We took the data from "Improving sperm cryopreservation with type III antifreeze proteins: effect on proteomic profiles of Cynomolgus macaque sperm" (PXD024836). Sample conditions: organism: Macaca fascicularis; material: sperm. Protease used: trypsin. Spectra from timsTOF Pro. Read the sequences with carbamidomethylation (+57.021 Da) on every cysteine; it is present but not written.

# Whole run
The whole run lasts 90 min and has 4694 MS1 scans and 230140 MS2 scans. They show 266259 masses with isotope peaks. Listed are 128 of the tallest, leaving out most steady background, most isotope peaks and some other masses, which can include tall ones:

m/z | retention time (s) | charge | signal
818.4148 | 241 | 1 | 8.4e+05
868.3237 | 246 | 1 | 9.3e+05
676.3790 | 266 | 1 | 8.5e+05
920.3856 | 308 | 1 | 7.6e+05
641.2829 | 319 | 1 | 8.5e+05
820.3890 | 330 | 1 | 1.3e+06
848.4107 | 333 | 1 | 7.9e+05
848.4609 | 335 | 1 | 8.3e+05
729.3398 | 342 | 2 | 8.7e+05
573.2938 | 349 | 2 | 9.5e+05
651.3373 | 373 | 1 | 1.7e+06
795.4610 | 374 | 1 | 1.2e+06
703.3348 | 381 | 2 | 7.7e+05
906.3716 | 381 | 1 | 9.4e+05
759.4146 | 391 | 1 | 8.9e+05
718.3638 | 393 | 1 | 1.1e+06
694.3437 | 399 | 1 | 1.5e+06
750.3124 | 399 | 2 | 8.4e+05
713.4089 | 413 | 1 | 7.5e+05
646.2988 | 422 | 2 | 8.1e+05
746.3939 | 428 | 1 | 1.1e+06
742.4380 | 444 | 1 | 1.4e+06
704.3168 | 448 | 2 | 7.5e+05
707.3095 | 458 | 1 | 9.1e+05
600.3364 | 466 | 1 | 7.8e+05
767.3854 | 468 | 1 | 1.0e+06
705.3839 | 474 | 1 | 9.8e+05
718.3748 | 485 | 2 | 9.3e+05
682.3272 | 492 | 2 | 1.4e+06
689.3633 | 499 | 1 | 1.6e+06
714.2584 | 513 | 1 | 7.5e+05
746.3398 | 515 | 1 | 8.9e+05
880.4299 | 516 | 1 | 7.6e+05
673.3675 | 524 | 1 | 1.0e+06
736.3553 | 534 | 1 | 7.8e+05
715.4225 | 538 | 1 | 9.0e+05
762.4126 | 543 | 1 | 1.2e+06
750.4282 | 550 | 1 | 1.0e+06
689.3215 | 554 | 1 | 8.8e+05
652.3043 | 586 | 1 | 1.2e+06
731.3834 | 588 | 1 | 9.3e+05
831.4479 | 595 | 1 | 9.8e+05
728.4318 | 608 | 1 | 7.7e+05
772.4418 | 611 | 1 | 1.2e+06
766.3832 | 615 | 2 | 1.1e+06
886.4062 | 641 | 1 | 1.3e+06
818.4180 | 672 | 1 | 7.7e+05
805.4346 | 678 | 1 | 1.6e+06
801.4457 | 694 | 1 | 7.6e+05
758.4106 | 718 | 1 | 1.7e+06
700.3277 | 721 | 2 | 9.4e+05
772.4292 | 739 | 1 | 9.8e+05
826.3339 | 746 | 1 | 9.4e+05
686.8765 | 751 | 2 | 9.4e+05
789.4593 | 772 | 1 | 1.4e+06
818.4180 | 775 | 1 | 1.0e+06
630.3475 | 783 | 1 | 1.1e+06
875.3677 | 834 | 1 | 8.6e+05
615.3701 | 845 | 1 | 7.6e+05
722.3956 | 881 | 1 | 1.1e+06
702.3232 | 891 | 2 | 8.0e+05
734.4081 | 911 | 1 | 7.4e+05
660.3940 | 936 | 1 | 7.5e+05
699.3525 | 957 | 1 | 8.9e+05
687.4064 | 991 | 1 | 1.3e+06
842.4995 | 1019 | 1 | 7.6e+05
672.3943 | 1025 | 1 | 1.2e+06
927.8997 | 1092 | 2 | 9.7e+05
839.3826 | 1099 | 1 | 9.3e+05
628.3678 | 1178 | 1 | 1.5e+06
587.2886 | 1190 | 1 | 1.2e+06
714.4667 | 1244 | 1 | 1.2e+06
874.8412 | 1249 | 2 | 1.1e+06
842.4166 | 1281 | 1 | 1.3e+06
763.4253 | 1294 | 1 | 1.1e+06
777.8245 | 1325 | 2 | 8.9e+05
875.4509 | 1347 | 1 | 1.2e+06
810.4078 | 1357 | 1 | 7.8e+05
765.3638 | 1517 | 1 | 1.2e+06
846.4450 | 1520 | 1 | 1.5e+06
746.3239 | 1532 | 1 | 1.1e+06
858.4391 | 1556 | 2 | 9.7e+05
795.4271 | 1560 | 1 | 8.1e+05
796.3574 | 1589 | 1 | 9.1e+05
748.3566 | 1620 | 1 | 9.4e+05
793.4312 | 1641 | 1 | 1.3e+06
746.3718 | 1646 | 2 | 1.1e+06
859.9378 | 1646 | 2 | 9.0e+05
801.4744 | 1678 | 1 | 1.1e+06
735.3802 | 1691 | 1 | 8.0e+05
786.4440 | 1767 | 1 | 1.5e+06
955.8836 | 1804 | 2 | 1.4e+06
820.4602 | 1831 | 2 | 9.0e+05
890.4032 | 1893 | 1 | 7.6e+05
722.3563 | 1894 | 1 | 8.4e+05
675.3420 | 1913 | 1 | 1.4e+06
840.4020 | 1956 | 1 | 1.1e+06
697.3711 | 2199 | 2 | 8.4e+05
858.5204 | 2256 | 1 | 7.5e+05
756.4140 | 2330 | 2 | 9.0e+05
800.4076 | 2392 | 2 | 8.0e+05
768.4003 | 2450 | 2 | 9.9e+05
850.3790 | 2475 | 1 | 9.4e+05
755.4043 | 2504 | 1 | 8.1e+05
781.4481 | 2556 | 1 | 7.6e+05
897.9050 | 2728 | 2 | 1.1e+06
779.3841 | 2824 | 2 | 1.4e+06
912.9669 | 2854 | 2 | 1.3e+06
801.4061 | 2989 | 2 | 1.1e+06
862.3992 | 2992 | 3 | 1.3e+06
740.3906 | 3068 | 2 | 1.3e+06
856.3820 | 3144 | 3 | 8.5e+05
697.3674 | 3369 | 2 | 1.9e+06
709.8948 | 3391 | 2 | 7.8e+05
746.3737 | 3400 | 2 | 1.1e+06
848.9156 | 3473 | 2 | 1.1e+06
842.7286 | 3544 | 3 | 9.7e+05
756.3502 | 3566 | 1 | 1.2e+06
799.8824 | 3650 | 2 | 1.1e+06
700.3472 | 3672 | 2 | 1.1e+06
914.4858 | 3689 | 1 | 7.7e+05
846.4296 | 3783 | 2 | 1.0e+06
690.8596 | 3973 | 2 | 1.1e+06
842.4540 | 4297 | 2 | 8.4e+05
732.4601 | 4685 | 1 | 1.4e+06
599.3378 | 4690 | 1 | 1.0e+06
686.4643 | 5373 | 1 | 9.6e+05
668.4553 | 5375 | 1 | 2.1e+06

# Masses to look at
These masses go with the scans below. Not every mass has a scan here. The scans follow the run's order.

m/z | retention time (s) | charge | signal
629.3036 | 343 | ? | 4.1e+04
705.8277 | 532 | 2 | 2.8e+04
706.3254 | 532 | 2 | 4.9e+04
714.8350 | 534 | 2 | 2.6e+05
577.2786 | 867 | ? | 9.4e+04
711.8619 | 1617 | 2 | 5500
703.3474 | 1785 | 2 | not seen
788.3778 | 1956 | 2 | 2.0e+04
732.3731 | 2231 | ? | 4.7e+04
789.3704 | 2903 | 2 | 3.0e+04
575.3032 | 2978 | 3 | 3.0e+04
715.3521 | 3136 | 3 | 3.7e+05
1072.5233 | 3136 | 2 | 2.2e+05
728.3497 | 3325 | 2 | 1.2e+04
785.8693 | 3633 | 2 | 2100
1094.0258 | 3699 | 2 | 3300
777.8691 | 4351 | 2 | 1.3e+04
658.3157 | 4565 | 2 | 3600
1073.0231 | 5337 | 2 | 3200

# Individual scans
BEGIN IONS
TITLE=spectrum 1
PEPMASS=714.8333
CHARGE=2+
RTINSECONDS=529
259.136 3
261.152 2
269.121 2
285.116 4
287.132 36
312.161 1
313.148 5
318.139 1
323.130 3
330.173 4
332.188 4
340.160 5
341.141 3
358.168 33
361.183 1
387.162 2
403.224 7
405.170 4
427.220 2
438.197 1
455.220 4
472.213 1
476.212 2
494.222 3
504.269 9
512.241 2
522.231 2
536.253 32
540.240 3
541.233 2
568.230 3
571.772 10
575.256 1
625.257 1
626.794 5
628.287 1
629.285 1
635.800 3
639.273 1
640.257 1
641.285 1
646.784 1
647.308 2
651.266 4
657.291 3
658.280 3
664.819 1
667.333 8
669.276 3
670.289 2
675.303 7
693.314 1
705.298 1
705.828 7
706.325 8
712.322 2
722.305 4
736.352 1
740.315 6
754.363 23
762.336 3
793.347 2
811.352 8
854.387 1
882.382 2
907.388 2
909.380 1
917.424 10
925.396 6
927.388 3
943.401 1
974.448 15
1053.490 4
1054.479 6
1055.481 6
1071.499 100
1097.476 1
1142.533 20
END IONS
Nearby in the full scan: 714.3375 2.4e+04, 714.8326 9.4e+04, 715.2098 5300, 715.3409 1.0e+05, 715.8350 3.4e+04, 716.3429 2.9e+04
Peaks accounted for: [(261.15, "y2 +NK"), (332.19, "y3 +A"), (403.22, "y4 +A"), (504.27, "y5 +T"), (667.33, "y6 +Y"), (754.36, "y7 +S"), (917.42, "y8 +Y"), (974.45, "y9 +G"), (1071.50, "y10 +P"), (536.25, "y10^2+"), (1142.53, "y11 +A"), (571.77, "y11^2+"), (635.80, "y12^2+ +Q"), (287.13, "b3 +TGQ"), (358.17, "b4 +A"), (455.22, "b5 +P"), (512.24, "b6 +G"), (675.30, "b7 +Y"), (762.34, "b8 +S"), (925.40, "b9 +Y"), (1097.48, "b11 +TA"), (736.35, "y7-18"), (1053.49, "y10-18"), (1054.48, "y10-17"), (626.79, "y12-18^2+"), (269.12, "b3-18"), (340.16, "b4-18"), (341.14, "b4-17"), (438.20, "b5-17"), (657.29, "b7-18"), (658.28, "b7-17"), (907.39, "b9-18"), (259.14, "a3"), (330.17, "a4"), (647.31, "a7"), (705.83, "precursor-18^2+"), (706.33, "precursor-17^2+"), (318.14, "internal-PGY"), (405.17, "internal-PGYS"), (568.23, "internal-PGYSY"), (669.28, "internal-PGYSYT"), (1055.48, "y10-17 iso1")]
Sequence: TGQAPGYSYTAANK, firm

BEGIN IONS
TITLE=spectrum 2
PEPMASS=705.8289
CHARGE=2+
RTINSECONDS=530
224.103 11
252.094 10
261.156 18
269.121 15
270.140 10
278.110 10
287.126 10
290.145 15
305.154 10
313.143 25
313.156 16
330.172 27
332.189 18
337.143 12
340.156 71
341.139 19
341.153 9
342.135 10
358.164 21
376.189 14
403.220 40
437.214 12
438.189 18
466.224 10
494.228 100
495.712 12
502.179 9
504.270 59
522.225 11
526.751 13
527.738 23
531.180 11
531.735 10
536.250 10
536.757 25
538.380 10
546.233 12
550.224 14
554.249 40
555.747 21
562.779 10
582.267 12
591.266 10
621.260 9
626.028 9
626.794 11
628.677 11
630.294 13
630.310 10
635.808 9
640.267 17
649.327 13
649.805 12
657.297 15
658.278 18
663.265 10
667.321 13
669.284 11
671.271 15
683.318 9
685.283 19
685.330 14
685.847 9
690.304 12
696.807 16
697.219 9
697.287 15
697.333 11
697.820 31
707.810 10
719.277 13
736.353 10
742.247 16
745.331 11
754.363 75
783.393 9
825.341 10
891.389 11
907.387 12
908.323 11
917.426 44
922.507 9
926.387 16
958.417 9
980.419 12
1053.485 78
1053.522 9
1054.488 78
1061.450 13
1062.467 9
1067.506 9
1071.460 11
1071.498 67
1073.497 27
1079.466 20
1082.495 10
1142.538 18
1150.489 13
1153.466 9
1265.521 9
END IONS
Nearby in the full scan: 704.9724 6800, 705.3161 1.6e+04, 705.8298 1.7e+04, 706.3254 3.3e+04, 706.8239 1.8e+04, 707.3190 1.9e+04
Relative to scan 1, this peptide measures about 18.01 Da lighter. Shared peaks include that scan's y5, y6, y7, y8, y10, y10^2+, y11 and y12^2+. Moved by the same mass: scan 1's b3 to 269.12, b4 to 340.16, b5 to 437.21, b6 to 494.23, b7 to 657.30.
Peaks accounted for: [(261.16, "y2 +NK"), (332.19, "y3 +A"), (403.22, "y4 +A"), (504.27, "y5 +T"), (667.32, "y6 +Y"), (754.36, "y7 +S"), (917.43, "y8 +Y"), (1071.50, "y10 +PG"), (536.25, "y10^2+"), (1142.54, "y11 +A"), (635.81, "y12^2+ +Q"), (269.12, "b3 +T[Dehydrated]GQ"), (340.16, "b4 +A"), (437.21, "b5 +P"), (494.23, "b6 +G"), (657.30, "b7 +Y"), (907.39, "b9 +SY"), (1079.47, "b11 +TA"), (1150.49, "b12 +A"), (649.33, "y6-18"), (736.35, "y7-18"), (1053.49, "y10-18"), (1054.49, "y10-17"), (527.74, "y10-17^2+"), (626.79, "y12-18^2+"), (252.09, "b3-17"), (640.27, "b7-17"), (1061.45, "b11-18"), (669.28, "internal-PGYSYT")]
Sequence: T[Dehydrated]GQAPGYSYTAANK, good

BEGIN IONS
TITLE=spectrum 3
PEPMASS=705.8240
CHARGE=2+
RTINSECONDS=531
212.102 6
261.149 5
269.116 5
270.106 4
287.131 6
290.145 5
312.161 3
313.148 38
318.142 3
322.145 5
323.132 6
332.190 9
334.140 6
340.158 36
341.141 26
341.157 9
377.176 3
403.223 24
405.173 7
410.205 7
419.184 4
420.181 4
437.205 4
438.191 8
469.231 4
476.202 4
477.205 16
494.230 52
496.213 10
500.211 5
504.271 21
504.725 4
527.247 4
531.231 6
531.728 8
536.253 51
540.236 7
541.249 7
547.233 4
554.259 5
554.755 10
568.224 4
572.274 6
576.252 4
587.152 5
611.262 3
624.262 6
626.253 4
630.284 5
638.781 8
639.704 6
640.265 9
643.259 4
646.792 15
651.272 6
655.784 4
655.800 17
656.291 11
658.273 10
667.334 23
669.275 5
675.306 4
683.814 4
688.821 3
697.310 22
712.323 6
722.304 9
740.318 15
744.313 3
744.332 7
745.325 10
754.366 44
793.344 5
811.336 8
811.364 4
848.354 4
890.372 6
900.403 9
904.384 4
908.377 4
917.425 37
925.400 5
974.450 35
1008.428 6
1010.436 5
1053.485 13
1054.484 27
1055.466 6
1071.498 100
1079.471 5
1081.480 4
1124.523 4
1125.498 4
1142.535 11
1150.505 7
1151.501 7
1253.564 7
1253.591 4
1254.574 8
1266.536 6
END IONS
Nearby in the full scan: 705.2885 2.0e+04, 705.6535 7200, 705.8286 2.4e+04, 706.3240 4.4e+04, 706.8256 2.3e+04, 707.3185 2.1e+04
The same precursor as scan 2 and at about the same time. Shared peaks include scan 2's y4, y5, y6, y7, y8, y10, y10^2+ and y11.
Peaks accounted for: [(261.15, "y2 +NK"), (332.19, "y3 +A"), (403.22, "y4 +A"), (504.27, "y5 +T"), (667.33, "y6 +Y"), (754.37, "y7 +S"), (917.43, "y8 +Y"), (974.45, "y9 +G"), (1071.50, "y10 +P"), (536.25, "y10^2+"), (1142.54, "y11 +A"), (340.16, "b4"), (437.21, "b5 +P"), (494.23, "b6 +G"), (1008.43, "b10"), (1079.47, "b11 +A"), (1150.51, "b12 +A"), (900.40, "y8-17"), (1053.49, "y10-18"), (1054.48, "y10-17"), (527.25, "y10-18^2+"), (1124.52, "y11-18"), (1125.50, "y11-17"), (1253.56, "y12-17"), (655.80, "y13-17^2+"), (322.15, "b4-18"), (323.13, "b4-17"), (420.18, "b5-17"), (477.21, "b6-17"), (640.27, "b7-17"), (312.16, "a4"), (697.31, "precursor-17^2+"), (318.14, "internal-PGY"), (405.17, "internal-PGYS"), (1151.50, "b12 iso1"), (1254.57, "y12-17 iso1")]
Sequence: T[Dehydrated]GQAPGYSYTAANK, good

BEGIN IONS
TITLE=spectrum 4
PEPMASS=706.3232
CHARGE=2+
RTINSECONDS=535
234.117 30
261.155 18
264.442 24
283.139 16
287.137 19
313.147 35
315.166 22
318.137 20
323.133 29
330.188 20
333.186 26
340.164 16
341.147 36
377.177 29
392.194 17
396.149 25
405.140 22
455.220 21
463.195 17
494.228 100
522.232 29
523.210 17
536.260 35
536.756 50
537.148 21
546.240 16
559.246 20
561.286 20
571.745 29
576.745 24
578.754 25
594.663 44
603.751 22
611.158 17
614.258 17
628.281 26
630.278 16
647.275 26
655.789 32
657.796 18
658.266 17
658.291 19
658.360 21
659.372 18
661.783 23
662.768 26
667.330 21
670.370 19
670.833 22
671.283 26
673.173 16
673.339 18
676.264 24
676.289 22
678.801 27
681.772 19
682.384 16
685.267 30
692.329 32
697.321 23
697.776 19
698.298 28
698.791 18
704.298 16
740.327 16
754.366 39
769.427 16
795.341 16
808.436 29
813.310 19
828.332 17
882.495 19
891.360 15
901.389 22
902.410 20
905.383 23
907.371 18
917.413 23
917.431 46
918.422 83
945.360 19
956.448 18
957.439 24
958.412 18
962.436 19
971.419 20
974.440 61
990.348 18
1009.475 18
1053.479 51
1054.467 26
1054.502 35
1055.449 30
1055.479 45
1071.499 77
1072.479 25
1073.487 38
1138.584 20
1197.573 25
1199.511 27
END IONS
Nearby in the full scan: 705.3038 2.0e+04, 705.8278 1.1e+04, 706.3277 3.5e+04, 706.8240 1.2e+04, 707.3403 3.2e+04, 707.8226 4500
Peaks accounted for: [(261.16, "y2 +NK"), (667.33, "y6"), (754.37, "y7 +S"), (917.43, "y8 +Y"), (974.44, "y9 +G"), (1071.50, "y10 +P"), (536.26, "y10^2+"), (655.79, "y13^2+ +GQ[Ammonia-loss]A"), (341.15, "b4"), (658.29, "b7 +PGY"), (315.17, "y3-17"), (956.45, "y9-18"), (957.44, "y9-17"), (1053.48, "y10-18"), (1054.47, "y10-17"), (647.28, "y13-17^2+"), (323.13, "b4-18"), (891.36, "b9-17"), (313.15, "a4"), (697.32, "precursor-18^2+")]
Sequence: TGQ[Ammonia-loss]APGYSYTAANK, speculative

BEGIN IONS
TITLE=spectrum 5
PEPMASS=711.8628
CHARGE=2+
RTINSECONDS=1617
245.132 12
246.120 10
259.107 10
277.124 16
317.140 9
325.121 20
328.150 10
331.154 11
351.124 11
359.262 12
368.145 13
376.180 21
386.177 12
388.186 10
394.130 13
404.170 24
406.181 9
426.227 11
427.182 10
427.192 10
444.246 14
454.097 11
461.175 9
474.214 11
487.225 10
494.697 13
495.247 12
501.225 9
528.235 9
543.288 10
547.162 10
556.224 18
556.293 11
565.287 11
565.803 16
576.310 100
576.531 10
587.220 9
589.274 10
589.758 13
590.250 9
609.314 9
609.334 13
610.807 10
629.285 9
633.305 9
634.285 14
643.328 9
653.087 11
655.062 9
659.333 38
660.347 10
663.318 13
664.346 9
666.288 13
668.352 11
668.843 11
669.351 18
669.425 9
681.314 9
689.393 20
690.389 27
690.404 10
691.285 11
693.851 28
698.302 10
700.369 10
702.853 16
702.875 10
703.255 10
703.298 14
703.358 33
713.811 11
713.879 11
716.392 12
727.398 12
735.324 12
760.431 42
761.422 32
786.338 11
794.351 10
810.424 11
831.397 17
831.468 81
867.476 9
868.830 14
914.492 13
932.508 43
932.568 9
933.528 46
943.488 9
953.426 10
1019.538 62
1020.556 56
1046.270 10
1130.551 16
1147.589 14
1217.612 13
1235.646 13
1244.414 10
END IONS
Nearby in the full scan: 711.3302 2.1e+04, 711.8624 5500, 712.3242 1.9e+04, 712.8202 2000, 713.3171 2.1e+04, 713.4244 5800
Peaks accounted for: [(359.26, "y3 +LVK"), (576.31, "y5 +GC"), (689.39, "y6 +L"), (760.43, "y7 +A"), (831.47, "y8 +A"), (932.51, "y9 +T"), (1019.54, "y10 +S"), (1147.59, "y11 +Q"), (668.35, "y13^2+ +TS"), (404.17, "b4"), (914.49, "y9-18"), (1130.55, "y11-17"), (565.29, "y11-18^2+"), (565.80, "y11-17^2+"), (1217.61, "y12-17"), (609.31, "y12-17^2+"), (659.33, "y13-18^2+"), (376.18, "a4"), (702.85, "precursor-18^2+"), (703.36, "precursor-17^2+"), (317.14, "internal-TSQ")]
Sequence: STSQSTAALGCLVK, firm

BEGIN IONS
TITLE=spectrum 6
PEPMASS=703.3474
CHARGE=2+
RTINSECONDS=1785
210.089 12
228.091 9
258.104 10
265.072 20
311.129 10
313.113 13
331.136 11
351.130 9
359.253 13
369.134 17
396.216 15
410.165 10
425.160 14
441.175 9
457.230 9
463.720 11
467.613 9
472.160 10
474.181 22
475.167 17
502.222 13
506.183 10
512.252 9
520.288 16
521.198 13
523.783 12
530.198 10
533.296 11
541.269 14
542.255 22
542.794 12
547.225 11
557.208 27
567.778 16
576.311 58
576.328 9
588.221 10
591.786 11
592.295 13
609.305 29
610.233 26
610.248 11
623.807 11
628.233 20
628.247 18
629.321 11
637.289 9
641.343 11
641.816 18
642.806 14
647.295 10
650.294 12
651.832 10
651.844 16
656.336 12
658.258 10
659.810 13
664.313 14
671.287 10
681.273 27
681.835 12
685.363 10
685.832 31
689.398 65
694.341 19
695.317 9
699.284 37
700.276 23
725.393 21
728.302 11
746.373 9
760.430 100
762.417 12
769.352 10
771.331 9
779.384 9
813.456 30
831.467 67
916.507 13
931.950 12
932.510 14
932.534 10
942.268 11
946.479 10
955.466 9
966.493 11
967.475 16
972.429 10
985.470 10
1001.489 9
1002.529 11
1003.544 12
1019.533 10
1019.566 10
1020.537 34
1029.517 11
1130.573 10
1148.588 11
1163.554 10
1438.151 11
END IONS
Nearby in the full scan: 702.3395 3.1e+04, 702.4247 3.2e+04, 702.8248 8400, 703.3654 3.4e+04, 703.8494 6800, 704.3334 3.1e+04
Against scan 5, the neutral mass is about 17.03 Da lighter. Shared peaks include scan 5's y5, y6, y7, y8 and y9. Shifted by that mass: scan 5's y11 to 1130.57.
Peaks accounted for: [(576.31, "y5"), (689.40, "y6 +L"), (760.43, "y7 +A"), (831.47, "y8 +A"), (932.51, "y9 +T"), (1019.57, "y10 +S"), (1130.57, "y11 +Q[Ammonia-loss]"), (609.31, "y12^2+ +S"), (474.18, "b5"), (1002.53, "y10-17"), (258.10, "b3-18"), (369.13, "b4-18"), (557.21, "b6-18"), (628.25, "b7-18"), (699.28, "b8-18"), (700.28, "b8-17"), (694.34, "precursor-18^2+")]
Sequence: STSQ[Ammonia-loss]STAALGCLVK, fair

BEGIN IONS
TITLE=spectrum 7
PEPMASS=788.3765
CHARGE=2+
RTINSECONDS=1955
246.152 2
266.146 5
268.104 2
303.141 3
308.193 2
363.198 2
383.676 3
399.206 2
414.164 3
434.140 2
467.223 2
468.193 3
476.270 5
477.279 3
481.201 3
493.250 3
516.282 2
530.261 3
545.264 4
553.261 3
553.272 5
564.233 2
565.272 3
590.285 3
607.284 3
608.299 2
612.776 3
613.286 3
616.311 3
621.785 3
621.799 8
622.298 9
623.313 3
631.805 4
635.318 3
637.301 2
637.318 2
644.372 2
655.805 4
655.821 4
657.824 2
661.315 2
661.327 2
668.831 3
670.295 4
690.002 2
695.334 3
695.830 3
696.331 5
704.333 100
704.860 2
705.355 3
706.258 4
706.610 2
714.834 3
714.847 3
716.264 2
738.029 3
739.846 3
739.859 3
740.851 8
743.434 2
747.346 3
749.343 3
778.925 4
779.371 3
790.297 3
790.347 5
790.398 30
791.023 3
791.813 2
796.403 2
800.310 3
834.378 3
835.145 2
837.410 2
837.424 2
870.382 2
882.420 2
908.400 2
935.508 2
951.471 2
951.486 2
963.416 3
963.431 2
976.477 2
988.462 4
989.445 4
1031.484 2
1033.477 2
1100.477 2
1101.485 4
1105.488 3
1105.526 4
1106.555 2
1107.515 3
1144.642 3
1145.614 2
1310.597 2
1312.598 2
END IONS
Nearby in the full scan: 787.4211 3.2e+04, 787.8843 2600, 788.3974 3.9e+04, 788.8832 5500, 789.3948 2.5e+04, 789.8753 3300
Peaks accounted for: [(303.14, "y2 +HF"), (545.26, "y4 +LE"), (616.31, "y5 +A"), (747.35, "y6 +M"), (834.38, "y7 +S"), (963.43, "y8 +E"), (1100.48, "y9 +H"), (607.28, "y10^2+ +L"), (1310.60, "y11 +P"), (655.82, "y11^2+"), (704.33, "y12^2+ +P"), (739.86, "y13^2+ +A"), (266.15, "b3 +PAP"), (363.20, "b4 +P"), (1031.48, "b10"), (637.32, "b12^2+ +LE"), (695.33, "y12-18^2+"), (779.37, "precursor-18^2+"), (308.19, "internal-PPL"), (467.22, "internal-LHES"), (661.33, "internal-PPLHES"), (695.83, "y12-18^2+ iso1")]
Sequence: PAPPLHESMALEHF, firm

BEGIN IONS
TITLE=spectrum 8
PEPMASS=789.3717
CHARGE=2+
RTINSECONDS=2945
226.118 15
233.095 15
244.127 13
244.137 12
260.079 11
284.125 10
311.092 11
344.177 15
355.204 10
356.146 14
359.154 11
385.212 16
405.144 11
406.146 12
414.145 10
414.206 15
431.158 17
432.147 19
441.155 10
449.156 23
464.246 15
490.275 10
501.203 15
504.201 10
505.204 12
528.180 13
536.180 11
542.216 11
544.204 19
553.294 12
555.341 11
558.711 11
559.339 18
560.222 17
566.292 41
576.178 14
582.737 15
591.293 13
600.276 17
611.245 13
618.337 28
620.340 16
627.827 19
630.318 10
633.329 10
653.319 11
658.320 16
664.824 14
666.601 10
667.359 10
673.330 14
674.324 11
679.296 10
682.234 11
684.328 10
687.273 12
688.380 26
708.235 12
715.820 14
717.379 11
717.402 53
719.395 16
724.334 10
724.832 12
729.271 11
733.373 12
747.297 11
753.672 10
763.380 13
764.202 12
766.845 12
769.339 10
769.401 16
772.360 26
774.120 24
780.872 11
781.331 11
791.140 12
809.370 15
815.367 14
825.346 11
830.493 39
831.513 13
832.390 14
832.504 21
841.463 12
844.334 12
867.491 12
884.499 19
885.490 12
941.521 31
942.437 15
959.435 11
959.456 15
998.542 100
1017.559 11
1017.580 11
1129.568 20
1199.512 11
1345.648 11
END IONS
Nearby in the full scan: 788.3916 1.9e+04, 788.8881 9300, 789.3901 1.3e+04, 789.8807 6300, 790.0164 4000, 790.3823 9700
Peaks accounted for: [(559.34, "y5"), (688.38, "y6 +E"), (884.50, "y8 +PV"), (941.52, "y9 +G"), (998.54, "y10 +G"), (1345.65, "y13 +SEM"), (673.33, "y13^2+"), (233.10, "b2 +TM"), (431.16, "b4-18")]
Sequence: TMSEMGGPVEDLIAK, good
Probable co-eluting peptide: GSVDSNWIVGATLEK/2 at m/z 788.40, with b3 244.13, b4 359.15, b6 560.22, y6 618.34, y7 717.40, y8 830.49

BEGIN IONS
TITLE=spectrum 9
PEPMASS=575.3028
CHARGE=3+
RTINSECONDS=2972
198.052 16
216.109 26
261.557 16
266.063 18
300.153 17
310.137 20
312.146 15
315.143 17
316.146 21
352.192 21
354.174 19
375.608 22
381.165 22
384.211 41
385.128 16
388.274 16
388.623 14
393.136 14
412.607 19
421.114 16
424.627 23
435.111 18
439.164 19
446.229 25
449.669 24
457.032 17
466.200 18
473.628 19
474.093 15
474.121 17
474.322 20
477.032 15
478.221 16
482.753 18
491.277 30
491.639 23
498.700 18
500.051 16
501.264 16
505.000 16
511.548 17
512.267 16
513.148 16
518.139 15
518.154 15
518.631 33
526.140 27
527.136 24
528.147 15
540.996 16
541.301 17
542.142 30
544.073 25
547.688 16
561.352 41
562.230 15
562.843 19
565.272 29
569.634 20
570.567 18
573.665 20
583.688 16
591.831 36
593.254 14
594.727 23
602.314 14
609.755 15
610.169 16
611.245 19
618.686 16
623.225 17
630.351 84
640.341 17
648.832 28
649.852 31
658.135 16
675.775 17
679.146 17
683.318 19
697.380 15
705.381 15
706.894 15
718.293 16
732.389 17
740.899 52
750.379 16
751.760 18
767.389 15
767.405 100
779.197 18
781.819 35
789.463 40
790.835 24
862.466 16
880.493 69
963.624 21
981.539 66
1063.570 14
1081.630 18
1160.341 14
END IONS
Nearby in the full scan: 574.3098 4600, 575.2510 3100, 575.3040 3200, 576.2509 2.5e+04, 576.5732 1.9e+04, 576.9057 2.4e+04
Peaks accounted for: [(630.35, "y5"), (767.41, "y6 +H"), (384.21, "y6^2+"), (880.49, "y7 +I"), (981.54, "y8 +T"), (491.28, "y8^2+"), (648.83, "y11^2+ +DTV"), (705.38, "y12^2+ +L"), (740.90, "y13^2+ +A"), (315.14, "b3 +GWA"), (750.38, "y6-17"), (862.47, "y7-18"), (482.75, "y8-17^2+"), (1063.57, "y9-17"), (640.34, "y11-17^2+"), (732.39, "y13-17^2+"), (216.11, "a2"), (569.63, "precursor-17^3+"), (300.15, "internal-ALD"), (316.15, "internal-DTV"), (352.19, "internal-TIH")]
Sequence: GWALDTVTIHNEVLR, good

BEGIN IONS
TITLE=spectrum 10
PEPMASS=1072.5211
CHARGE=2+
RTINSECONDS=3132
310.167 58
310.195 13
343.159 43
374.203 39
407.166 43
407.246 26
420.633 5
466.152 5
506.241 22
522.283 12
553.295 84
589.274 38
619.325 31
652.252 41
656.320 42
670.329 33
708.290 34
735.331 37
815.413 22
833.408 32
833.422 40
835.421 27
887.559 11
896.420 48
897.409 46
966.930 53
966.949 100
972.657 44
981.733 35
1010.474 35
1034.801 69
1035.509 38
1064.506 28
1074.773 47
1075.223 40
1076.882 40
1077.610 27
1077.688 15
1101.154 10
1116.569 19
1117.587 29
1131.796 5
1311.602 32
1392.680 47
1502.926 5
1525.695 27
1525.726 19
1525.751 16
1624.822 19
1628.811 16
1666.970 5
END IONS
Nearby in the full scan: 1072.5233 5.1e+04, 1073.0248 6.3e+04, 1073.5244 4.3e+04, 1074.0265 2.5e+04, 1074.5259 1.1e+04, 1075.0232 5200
Peaks accounted for: [(553.30, "y4"), (896.42, "y7 +VED"), (1010.47, "y8 +N"), (656.32, "y11^2+ +STL"), (1525.73, "y13 +DV"), (1624.82, "y14 +V"), (619.33, "b5"), (833.42, "b7 +DV"), (1392.68, "y12-18"), (815.41, "b7-18"), (1116.57, "b10-18"), (343.16, "internal-NVE")]
Sequence: VICFVDVSTLNVEDKDYK, good

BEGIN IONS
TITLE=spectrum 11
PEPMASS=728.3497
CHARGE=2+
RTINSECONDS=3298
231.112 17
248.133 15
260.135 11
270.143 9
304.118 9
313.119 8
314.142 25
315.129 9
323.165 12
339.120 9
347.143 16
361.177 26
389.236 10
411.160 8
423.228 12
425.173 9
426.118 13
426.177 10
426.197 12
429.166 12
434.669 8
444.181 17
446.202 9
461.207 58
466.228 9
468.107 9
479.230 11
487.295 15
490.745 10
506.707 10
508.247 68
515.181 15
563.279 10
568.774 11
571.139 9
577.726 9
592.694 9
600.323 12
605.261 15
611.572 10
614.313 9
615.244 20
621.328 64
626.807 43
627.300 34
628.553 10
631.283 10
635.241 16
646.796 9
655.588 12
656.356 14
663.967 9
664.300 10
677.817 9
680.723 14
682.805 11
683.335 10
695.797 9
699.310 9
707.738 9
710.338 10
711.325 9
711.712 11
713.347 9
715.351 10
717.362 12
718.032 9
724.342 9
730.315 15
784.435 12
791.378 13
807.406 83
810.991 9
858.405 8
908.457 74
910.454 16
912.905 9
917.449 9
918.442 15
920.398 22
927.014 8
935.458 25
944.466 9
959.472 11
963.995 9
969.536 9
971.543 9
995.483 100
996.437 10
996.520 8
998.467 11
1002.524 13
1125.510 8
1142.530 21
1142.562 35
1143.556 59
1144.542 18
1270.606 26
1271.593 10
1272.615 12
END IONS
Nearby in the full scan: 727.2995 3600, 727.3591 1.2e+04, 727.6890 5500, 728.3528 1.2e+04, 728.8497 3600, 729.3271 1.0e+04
Peaks accounted for: [(361.18, "y3 +EGR"), (508.25, "y4 +F"), (621.33, "y5 +I"), (807.41, "y6 +W"), (908.46, "y7 +T"), (995.48, "y8 +S"), (1142.56, "y9 +F"), (1270.61, "y10 +Q"), (314.14, "b3 +NAQ"), (461.21, "b4 +F"), (1125.51, "y9-17"), (626.81, "y10-18^2+"), (627.30, "y10-17^2+"), (444.18, "b4-17"), (631.28, "b6-18")]
Sequence: NAQFSTWIFEGR, firm

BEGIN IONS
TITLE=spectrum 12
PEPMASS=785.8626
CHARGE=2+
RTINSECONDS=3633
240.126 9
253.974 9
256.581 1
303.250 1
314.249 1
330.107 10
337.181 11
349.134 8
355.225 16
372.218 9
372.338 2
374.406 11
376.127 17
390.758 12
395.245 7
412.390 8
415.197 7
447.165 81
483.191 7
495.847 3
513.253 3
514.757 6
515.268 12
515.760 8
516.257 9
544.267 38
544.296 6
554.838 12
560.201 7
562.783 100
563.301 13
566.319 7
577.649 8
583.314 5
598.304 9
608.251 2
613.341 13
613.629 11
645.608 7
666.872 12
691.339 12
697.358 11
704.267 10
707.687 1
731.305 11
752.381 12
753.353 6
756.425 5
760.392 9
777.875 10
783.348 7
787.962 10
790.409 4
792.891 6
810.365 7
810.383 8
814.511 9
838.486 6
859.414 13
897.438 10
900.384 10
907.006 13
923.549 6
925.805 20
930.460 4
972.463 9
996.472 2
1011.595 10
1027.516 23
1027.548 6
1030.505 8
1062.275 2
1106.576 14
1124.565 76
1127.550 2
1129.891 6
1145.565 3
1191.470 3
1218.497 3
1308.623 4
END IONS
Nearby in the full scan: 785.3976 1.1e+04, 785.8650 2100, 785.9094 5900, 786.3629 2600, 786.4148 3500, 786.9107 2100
Peaks accounted for: [(372.22, "y4"), (544.27, "y6 +GD"), (859.41, "y9 +AIM"), (930.46, "y10 +A"), (1027.52, "y11 +P"), (1124.57, "y12 +P"), (562.78, "y12^2+"), (598.30, "y13^2+ +A"), (691.34, "y14^2+ +W"), (376.13, "b2 +[Acetyl]-M[Oxidation]W"), (447.17, "b3 +A"), (783.35, "b7"), (337.18, "internal-APPA")]
Sequence: [Acetyl]-M[Oxidation]WAPPAAIMGDGPAK, firm

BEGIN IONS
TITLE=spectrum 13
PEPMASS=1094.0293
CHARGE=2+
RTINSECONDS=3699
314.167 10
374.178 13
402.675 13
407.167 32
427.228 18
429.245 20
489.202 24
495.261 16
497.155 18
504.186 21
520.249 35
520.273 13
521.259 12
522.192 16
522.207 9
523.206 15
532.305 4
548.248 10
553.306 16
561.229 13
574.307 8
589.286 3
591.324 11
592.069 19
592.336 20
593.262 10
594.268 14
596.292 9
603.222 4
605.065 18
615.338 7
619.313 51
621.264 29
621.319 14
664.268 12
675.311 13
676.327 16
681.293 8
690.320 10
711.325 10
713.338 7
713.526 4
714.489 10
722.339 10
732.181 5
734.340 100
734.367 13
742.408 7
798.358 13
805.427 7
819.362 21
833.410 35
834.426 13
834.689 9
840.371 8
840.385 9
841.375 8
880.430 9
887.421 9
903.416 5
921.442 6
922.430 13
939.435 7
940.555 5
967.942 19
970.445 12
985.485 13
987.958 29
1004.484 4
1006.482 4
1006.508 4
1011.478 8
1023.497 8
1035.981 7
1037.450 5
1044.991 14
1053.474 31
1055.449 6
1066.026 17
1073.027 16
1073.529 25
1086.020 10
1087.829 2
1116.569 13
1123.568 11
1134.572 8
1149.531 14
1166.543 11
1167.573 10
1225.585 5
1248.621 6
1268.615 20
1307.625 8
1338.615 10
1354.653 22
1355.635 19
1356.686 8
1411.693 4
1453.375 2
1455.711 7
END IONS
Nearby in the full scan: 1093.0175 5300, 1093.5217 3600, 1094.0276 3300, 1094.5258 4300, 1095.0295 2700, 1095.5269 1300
Relative to scan 10, this peptide measures about 43.02 Da heavier. Shared peaks include scan 10's b5 and b7. Shifted by that mass: scan 10's y7 to 939.44, y8 to 1053.47.
Peaks accounted for: [(596.29, "y4"), (711.33, "y5 +D"), (840.37, "y6 +E"), (939.44, "y7 +V"), (1053.47, "y8 +N"), (1166.54, "y9 +L"), (1354.65, "y11 +ST"), (834.43, "y14^2+ +VDV"), (987.96, "y16^2+ +CF"), (520.25, "b4"), (619.31, "b5 +V"), (734.37, "b6 +D"), (833.41, "b7 +V"), (1134.57, "b10 +STL"), (1248.62, "b11 +N"), (921.44, "y7-18"), (922.43, "y7-17"), (1149.53, "y9-17"), (1035.98, "y17-17^2+"), (1116.57, "b10-18"), (591.32, "a5"), (805.43, "a7"), (314.17, "internal-VDV"), (841.38, "y6 iso1")]
Sequence: VICFVDVSTLNVEDK[Carbamyl]DYK, tentative; alternatively VICFVDVSTLNVEDKDYK[Carbamyl], speculative

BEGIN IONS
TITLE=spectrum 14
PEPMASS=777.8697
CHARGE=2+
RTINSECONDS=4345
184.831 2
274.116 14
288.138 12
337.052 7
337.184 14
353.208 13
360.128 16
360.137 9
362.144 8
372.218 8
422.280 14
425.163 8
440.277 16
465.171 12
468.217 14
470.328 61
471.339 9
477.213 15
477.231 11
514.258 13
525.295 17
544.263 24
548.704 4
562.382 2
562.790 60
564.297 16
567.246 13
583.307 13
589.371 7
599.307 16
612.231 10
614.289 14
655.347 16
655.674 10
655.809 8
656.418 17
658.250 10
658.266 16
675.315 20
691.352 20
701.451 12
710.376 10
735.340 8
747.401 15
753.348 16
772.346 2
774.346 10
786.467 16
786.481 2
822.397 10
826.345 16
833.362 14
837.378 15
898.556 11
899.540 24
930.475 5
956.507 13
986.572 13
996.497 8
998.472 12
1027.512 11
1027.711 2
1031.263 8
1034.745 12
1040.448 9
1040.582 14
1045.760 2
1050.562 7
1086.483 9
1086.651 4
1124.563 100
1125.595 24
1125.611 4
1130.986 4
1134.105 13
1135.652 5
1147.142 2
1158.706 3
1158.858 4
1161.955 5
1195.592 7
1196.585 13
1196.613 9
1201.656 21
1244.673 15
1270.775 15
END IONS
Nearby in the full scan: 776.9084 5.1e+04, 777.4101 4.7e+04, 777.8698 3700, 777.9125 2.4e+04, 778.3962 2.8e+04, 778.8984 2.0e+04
Relative to scan 12, this peptide measures about 15.99 Da lighter. Recurring here: scan 12's y4, y6, y10, y11, y12, y12^2+ and y14^2+. Moved by the same mass: scan 12's b2 to 360.14.
Peaks accounted for: [(372.22, "y4"), (544.26, "y6 +GD"), (675.32, "y7 +M"), (930.48, "y10 +AAI"), (1027.51, "y11 +P"), (514.26, "y11^2+"), (1124.56, "y12 +P"), (562.79, "y12^2+"), (1195.59, "y13 +A"), (691.35, "y14^2+ +W"), (360.14, "b2 +[Acetyl]-MW"), (658.27, "y7-17"), (337.18, "internal-APPA")]
Sequence: [Acetyl]-MWAPPAAIMGDGPAK, firm

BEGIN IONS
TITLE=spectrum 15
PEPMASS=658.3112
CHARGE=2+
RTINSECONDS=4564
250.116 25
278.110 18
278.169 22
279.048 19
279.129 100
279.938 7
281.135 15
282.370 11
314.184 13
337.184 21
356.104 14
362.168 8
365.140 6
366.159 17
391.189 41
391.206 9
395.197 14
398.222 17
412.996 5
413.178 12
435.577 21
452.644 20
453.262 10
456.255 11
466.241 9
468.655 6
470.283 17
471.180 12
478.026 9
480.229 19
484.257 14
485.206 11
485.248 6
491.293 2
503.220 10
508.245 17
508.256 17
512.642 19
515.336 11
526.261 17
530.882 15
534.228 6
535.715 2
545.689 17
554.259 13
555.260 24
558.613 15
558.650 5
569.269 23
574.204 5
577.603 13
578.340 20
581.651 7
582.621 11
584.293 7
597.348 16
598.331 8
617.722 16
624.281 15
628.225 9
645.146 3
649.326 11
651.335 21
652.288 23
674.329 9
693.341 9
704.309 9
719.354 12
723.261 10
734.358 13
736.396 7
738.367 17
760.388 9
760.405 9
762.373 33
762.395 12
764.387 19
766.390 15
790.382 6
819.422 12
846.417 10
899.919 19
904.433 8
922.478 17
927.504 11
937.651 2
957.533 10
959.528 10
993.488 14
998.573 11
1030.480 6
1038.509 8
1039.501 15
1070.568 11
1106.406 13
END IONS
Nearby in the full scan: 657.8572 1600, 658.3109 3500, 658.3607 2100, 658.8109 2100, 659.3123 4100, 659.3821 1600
Peaks accounted for: [(279.13, "y2 +PY"), (366.16, "y3 +S"), (762.37, "y6 +PIW"), (1038.51, "y8 +LY"), (278.11, "b2 +NY"), (391.19, "b3 +L"), (554.26, "b4 +Y"), (764.39, "b6 +PI"), (534.23, "y4-18"), (250.12, "a2"), (526.26, "a4"), (736.40, "a6")]
Sequence: NYLYPIWSPY, tentative

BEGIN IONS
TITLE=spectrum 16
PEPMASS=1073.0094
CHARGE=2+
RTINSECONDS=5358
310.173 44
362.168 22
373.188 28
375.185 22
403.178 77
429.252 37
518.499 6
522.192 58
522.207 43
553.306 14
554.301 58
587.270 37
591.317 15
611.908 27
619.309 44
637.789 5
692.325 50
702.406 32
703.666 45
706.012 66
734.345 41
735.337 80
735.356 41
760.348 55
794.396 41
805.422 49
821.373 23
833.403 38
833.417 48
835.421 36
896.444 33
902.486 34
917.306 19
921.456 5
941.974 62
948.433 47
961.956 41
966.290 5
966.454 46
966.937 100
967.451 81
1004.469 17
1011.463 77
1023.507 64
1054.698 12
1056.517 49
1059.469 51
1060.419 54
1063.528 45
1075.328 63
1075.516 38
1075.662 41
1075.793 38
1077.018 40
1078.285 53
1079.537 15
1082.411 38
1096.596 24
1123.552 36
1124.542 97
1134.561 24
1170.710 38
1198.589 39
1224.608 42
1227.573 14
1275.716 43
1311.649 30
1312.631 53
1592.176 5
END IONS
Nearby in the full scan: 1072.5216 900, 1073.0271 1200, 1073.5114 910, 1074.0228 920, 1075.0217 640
Against scan 10, this peptide measures about 0.98 Da heavier. Shared peaks include scan 10's b7 and y4. Moved by the same mass: scan 10's y8 to 1011.46.
Peaks accounted for: [(310.17, "y2 +YK"), (553.31, "y4 +KD"), (896.44, "y7 +VED"), (1011.46, "y8 +N[Deamidated]"), (1124.54, "y9 +L"), (1312.63, "y11 +ST"), (966.94, "y16^2+"), (1023.51, "y17^2+ +I"), (373.19, "b3 +VIC"), (734.35, "b6 +FVD"), (833.42, "b7 +V"), (805.42, "a7"), (362.17, "internal-FVD"), (403.18, "internal-DVST")]
Sequence: VICFVDVSTLN[Deamidated]VEDKDYK, good

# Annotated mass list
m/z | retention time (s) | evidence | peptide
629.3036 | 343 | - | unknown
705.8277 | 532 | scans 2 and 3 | T[Dehydrated]GQAPGYSYTAANK
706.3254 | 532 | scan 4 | TGQ[Ammonia-loss]APGYSYTAANK (only a guess)
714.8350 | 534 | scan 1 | TGQAPGYSYTAANK
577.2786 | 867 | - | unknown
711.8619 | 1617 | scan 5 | STSQSTAALGCLVK
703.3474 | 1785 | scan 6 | STSQ[Ammonia-loss]STAALGCLVK (uncertain)
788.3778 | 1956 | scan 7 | PAPPLHESMALEHF
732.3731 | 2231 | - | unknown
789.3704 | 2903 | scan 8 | TMSEMGGPVEDLIAK
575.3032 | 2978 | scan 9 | GWALDTVTIHNEVLR
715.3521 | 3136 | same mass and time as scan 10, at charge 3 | VICFVDVSTLNVEDKDYK
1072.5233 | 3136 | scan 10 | VICFVDVSTLNVEDKDYK
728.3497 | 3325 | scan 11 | NAQFSTWIFEGR
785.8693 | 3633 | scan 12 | [Acetyl]-M[Oxidation]WAPPAAIMGDGPAK
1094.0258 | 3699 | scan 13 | VICFVDVSTLNVEDK[Carbamyl]DYK (site uncertain)
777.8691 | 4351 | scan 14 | [Acetyl]-MWAPPAAIMGDGPAK
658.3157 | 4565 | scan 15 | NYLYPIWSPY (only a guess)
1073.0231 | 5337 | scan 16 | VICFVDVSTLN[Deamidated]VEDKDYK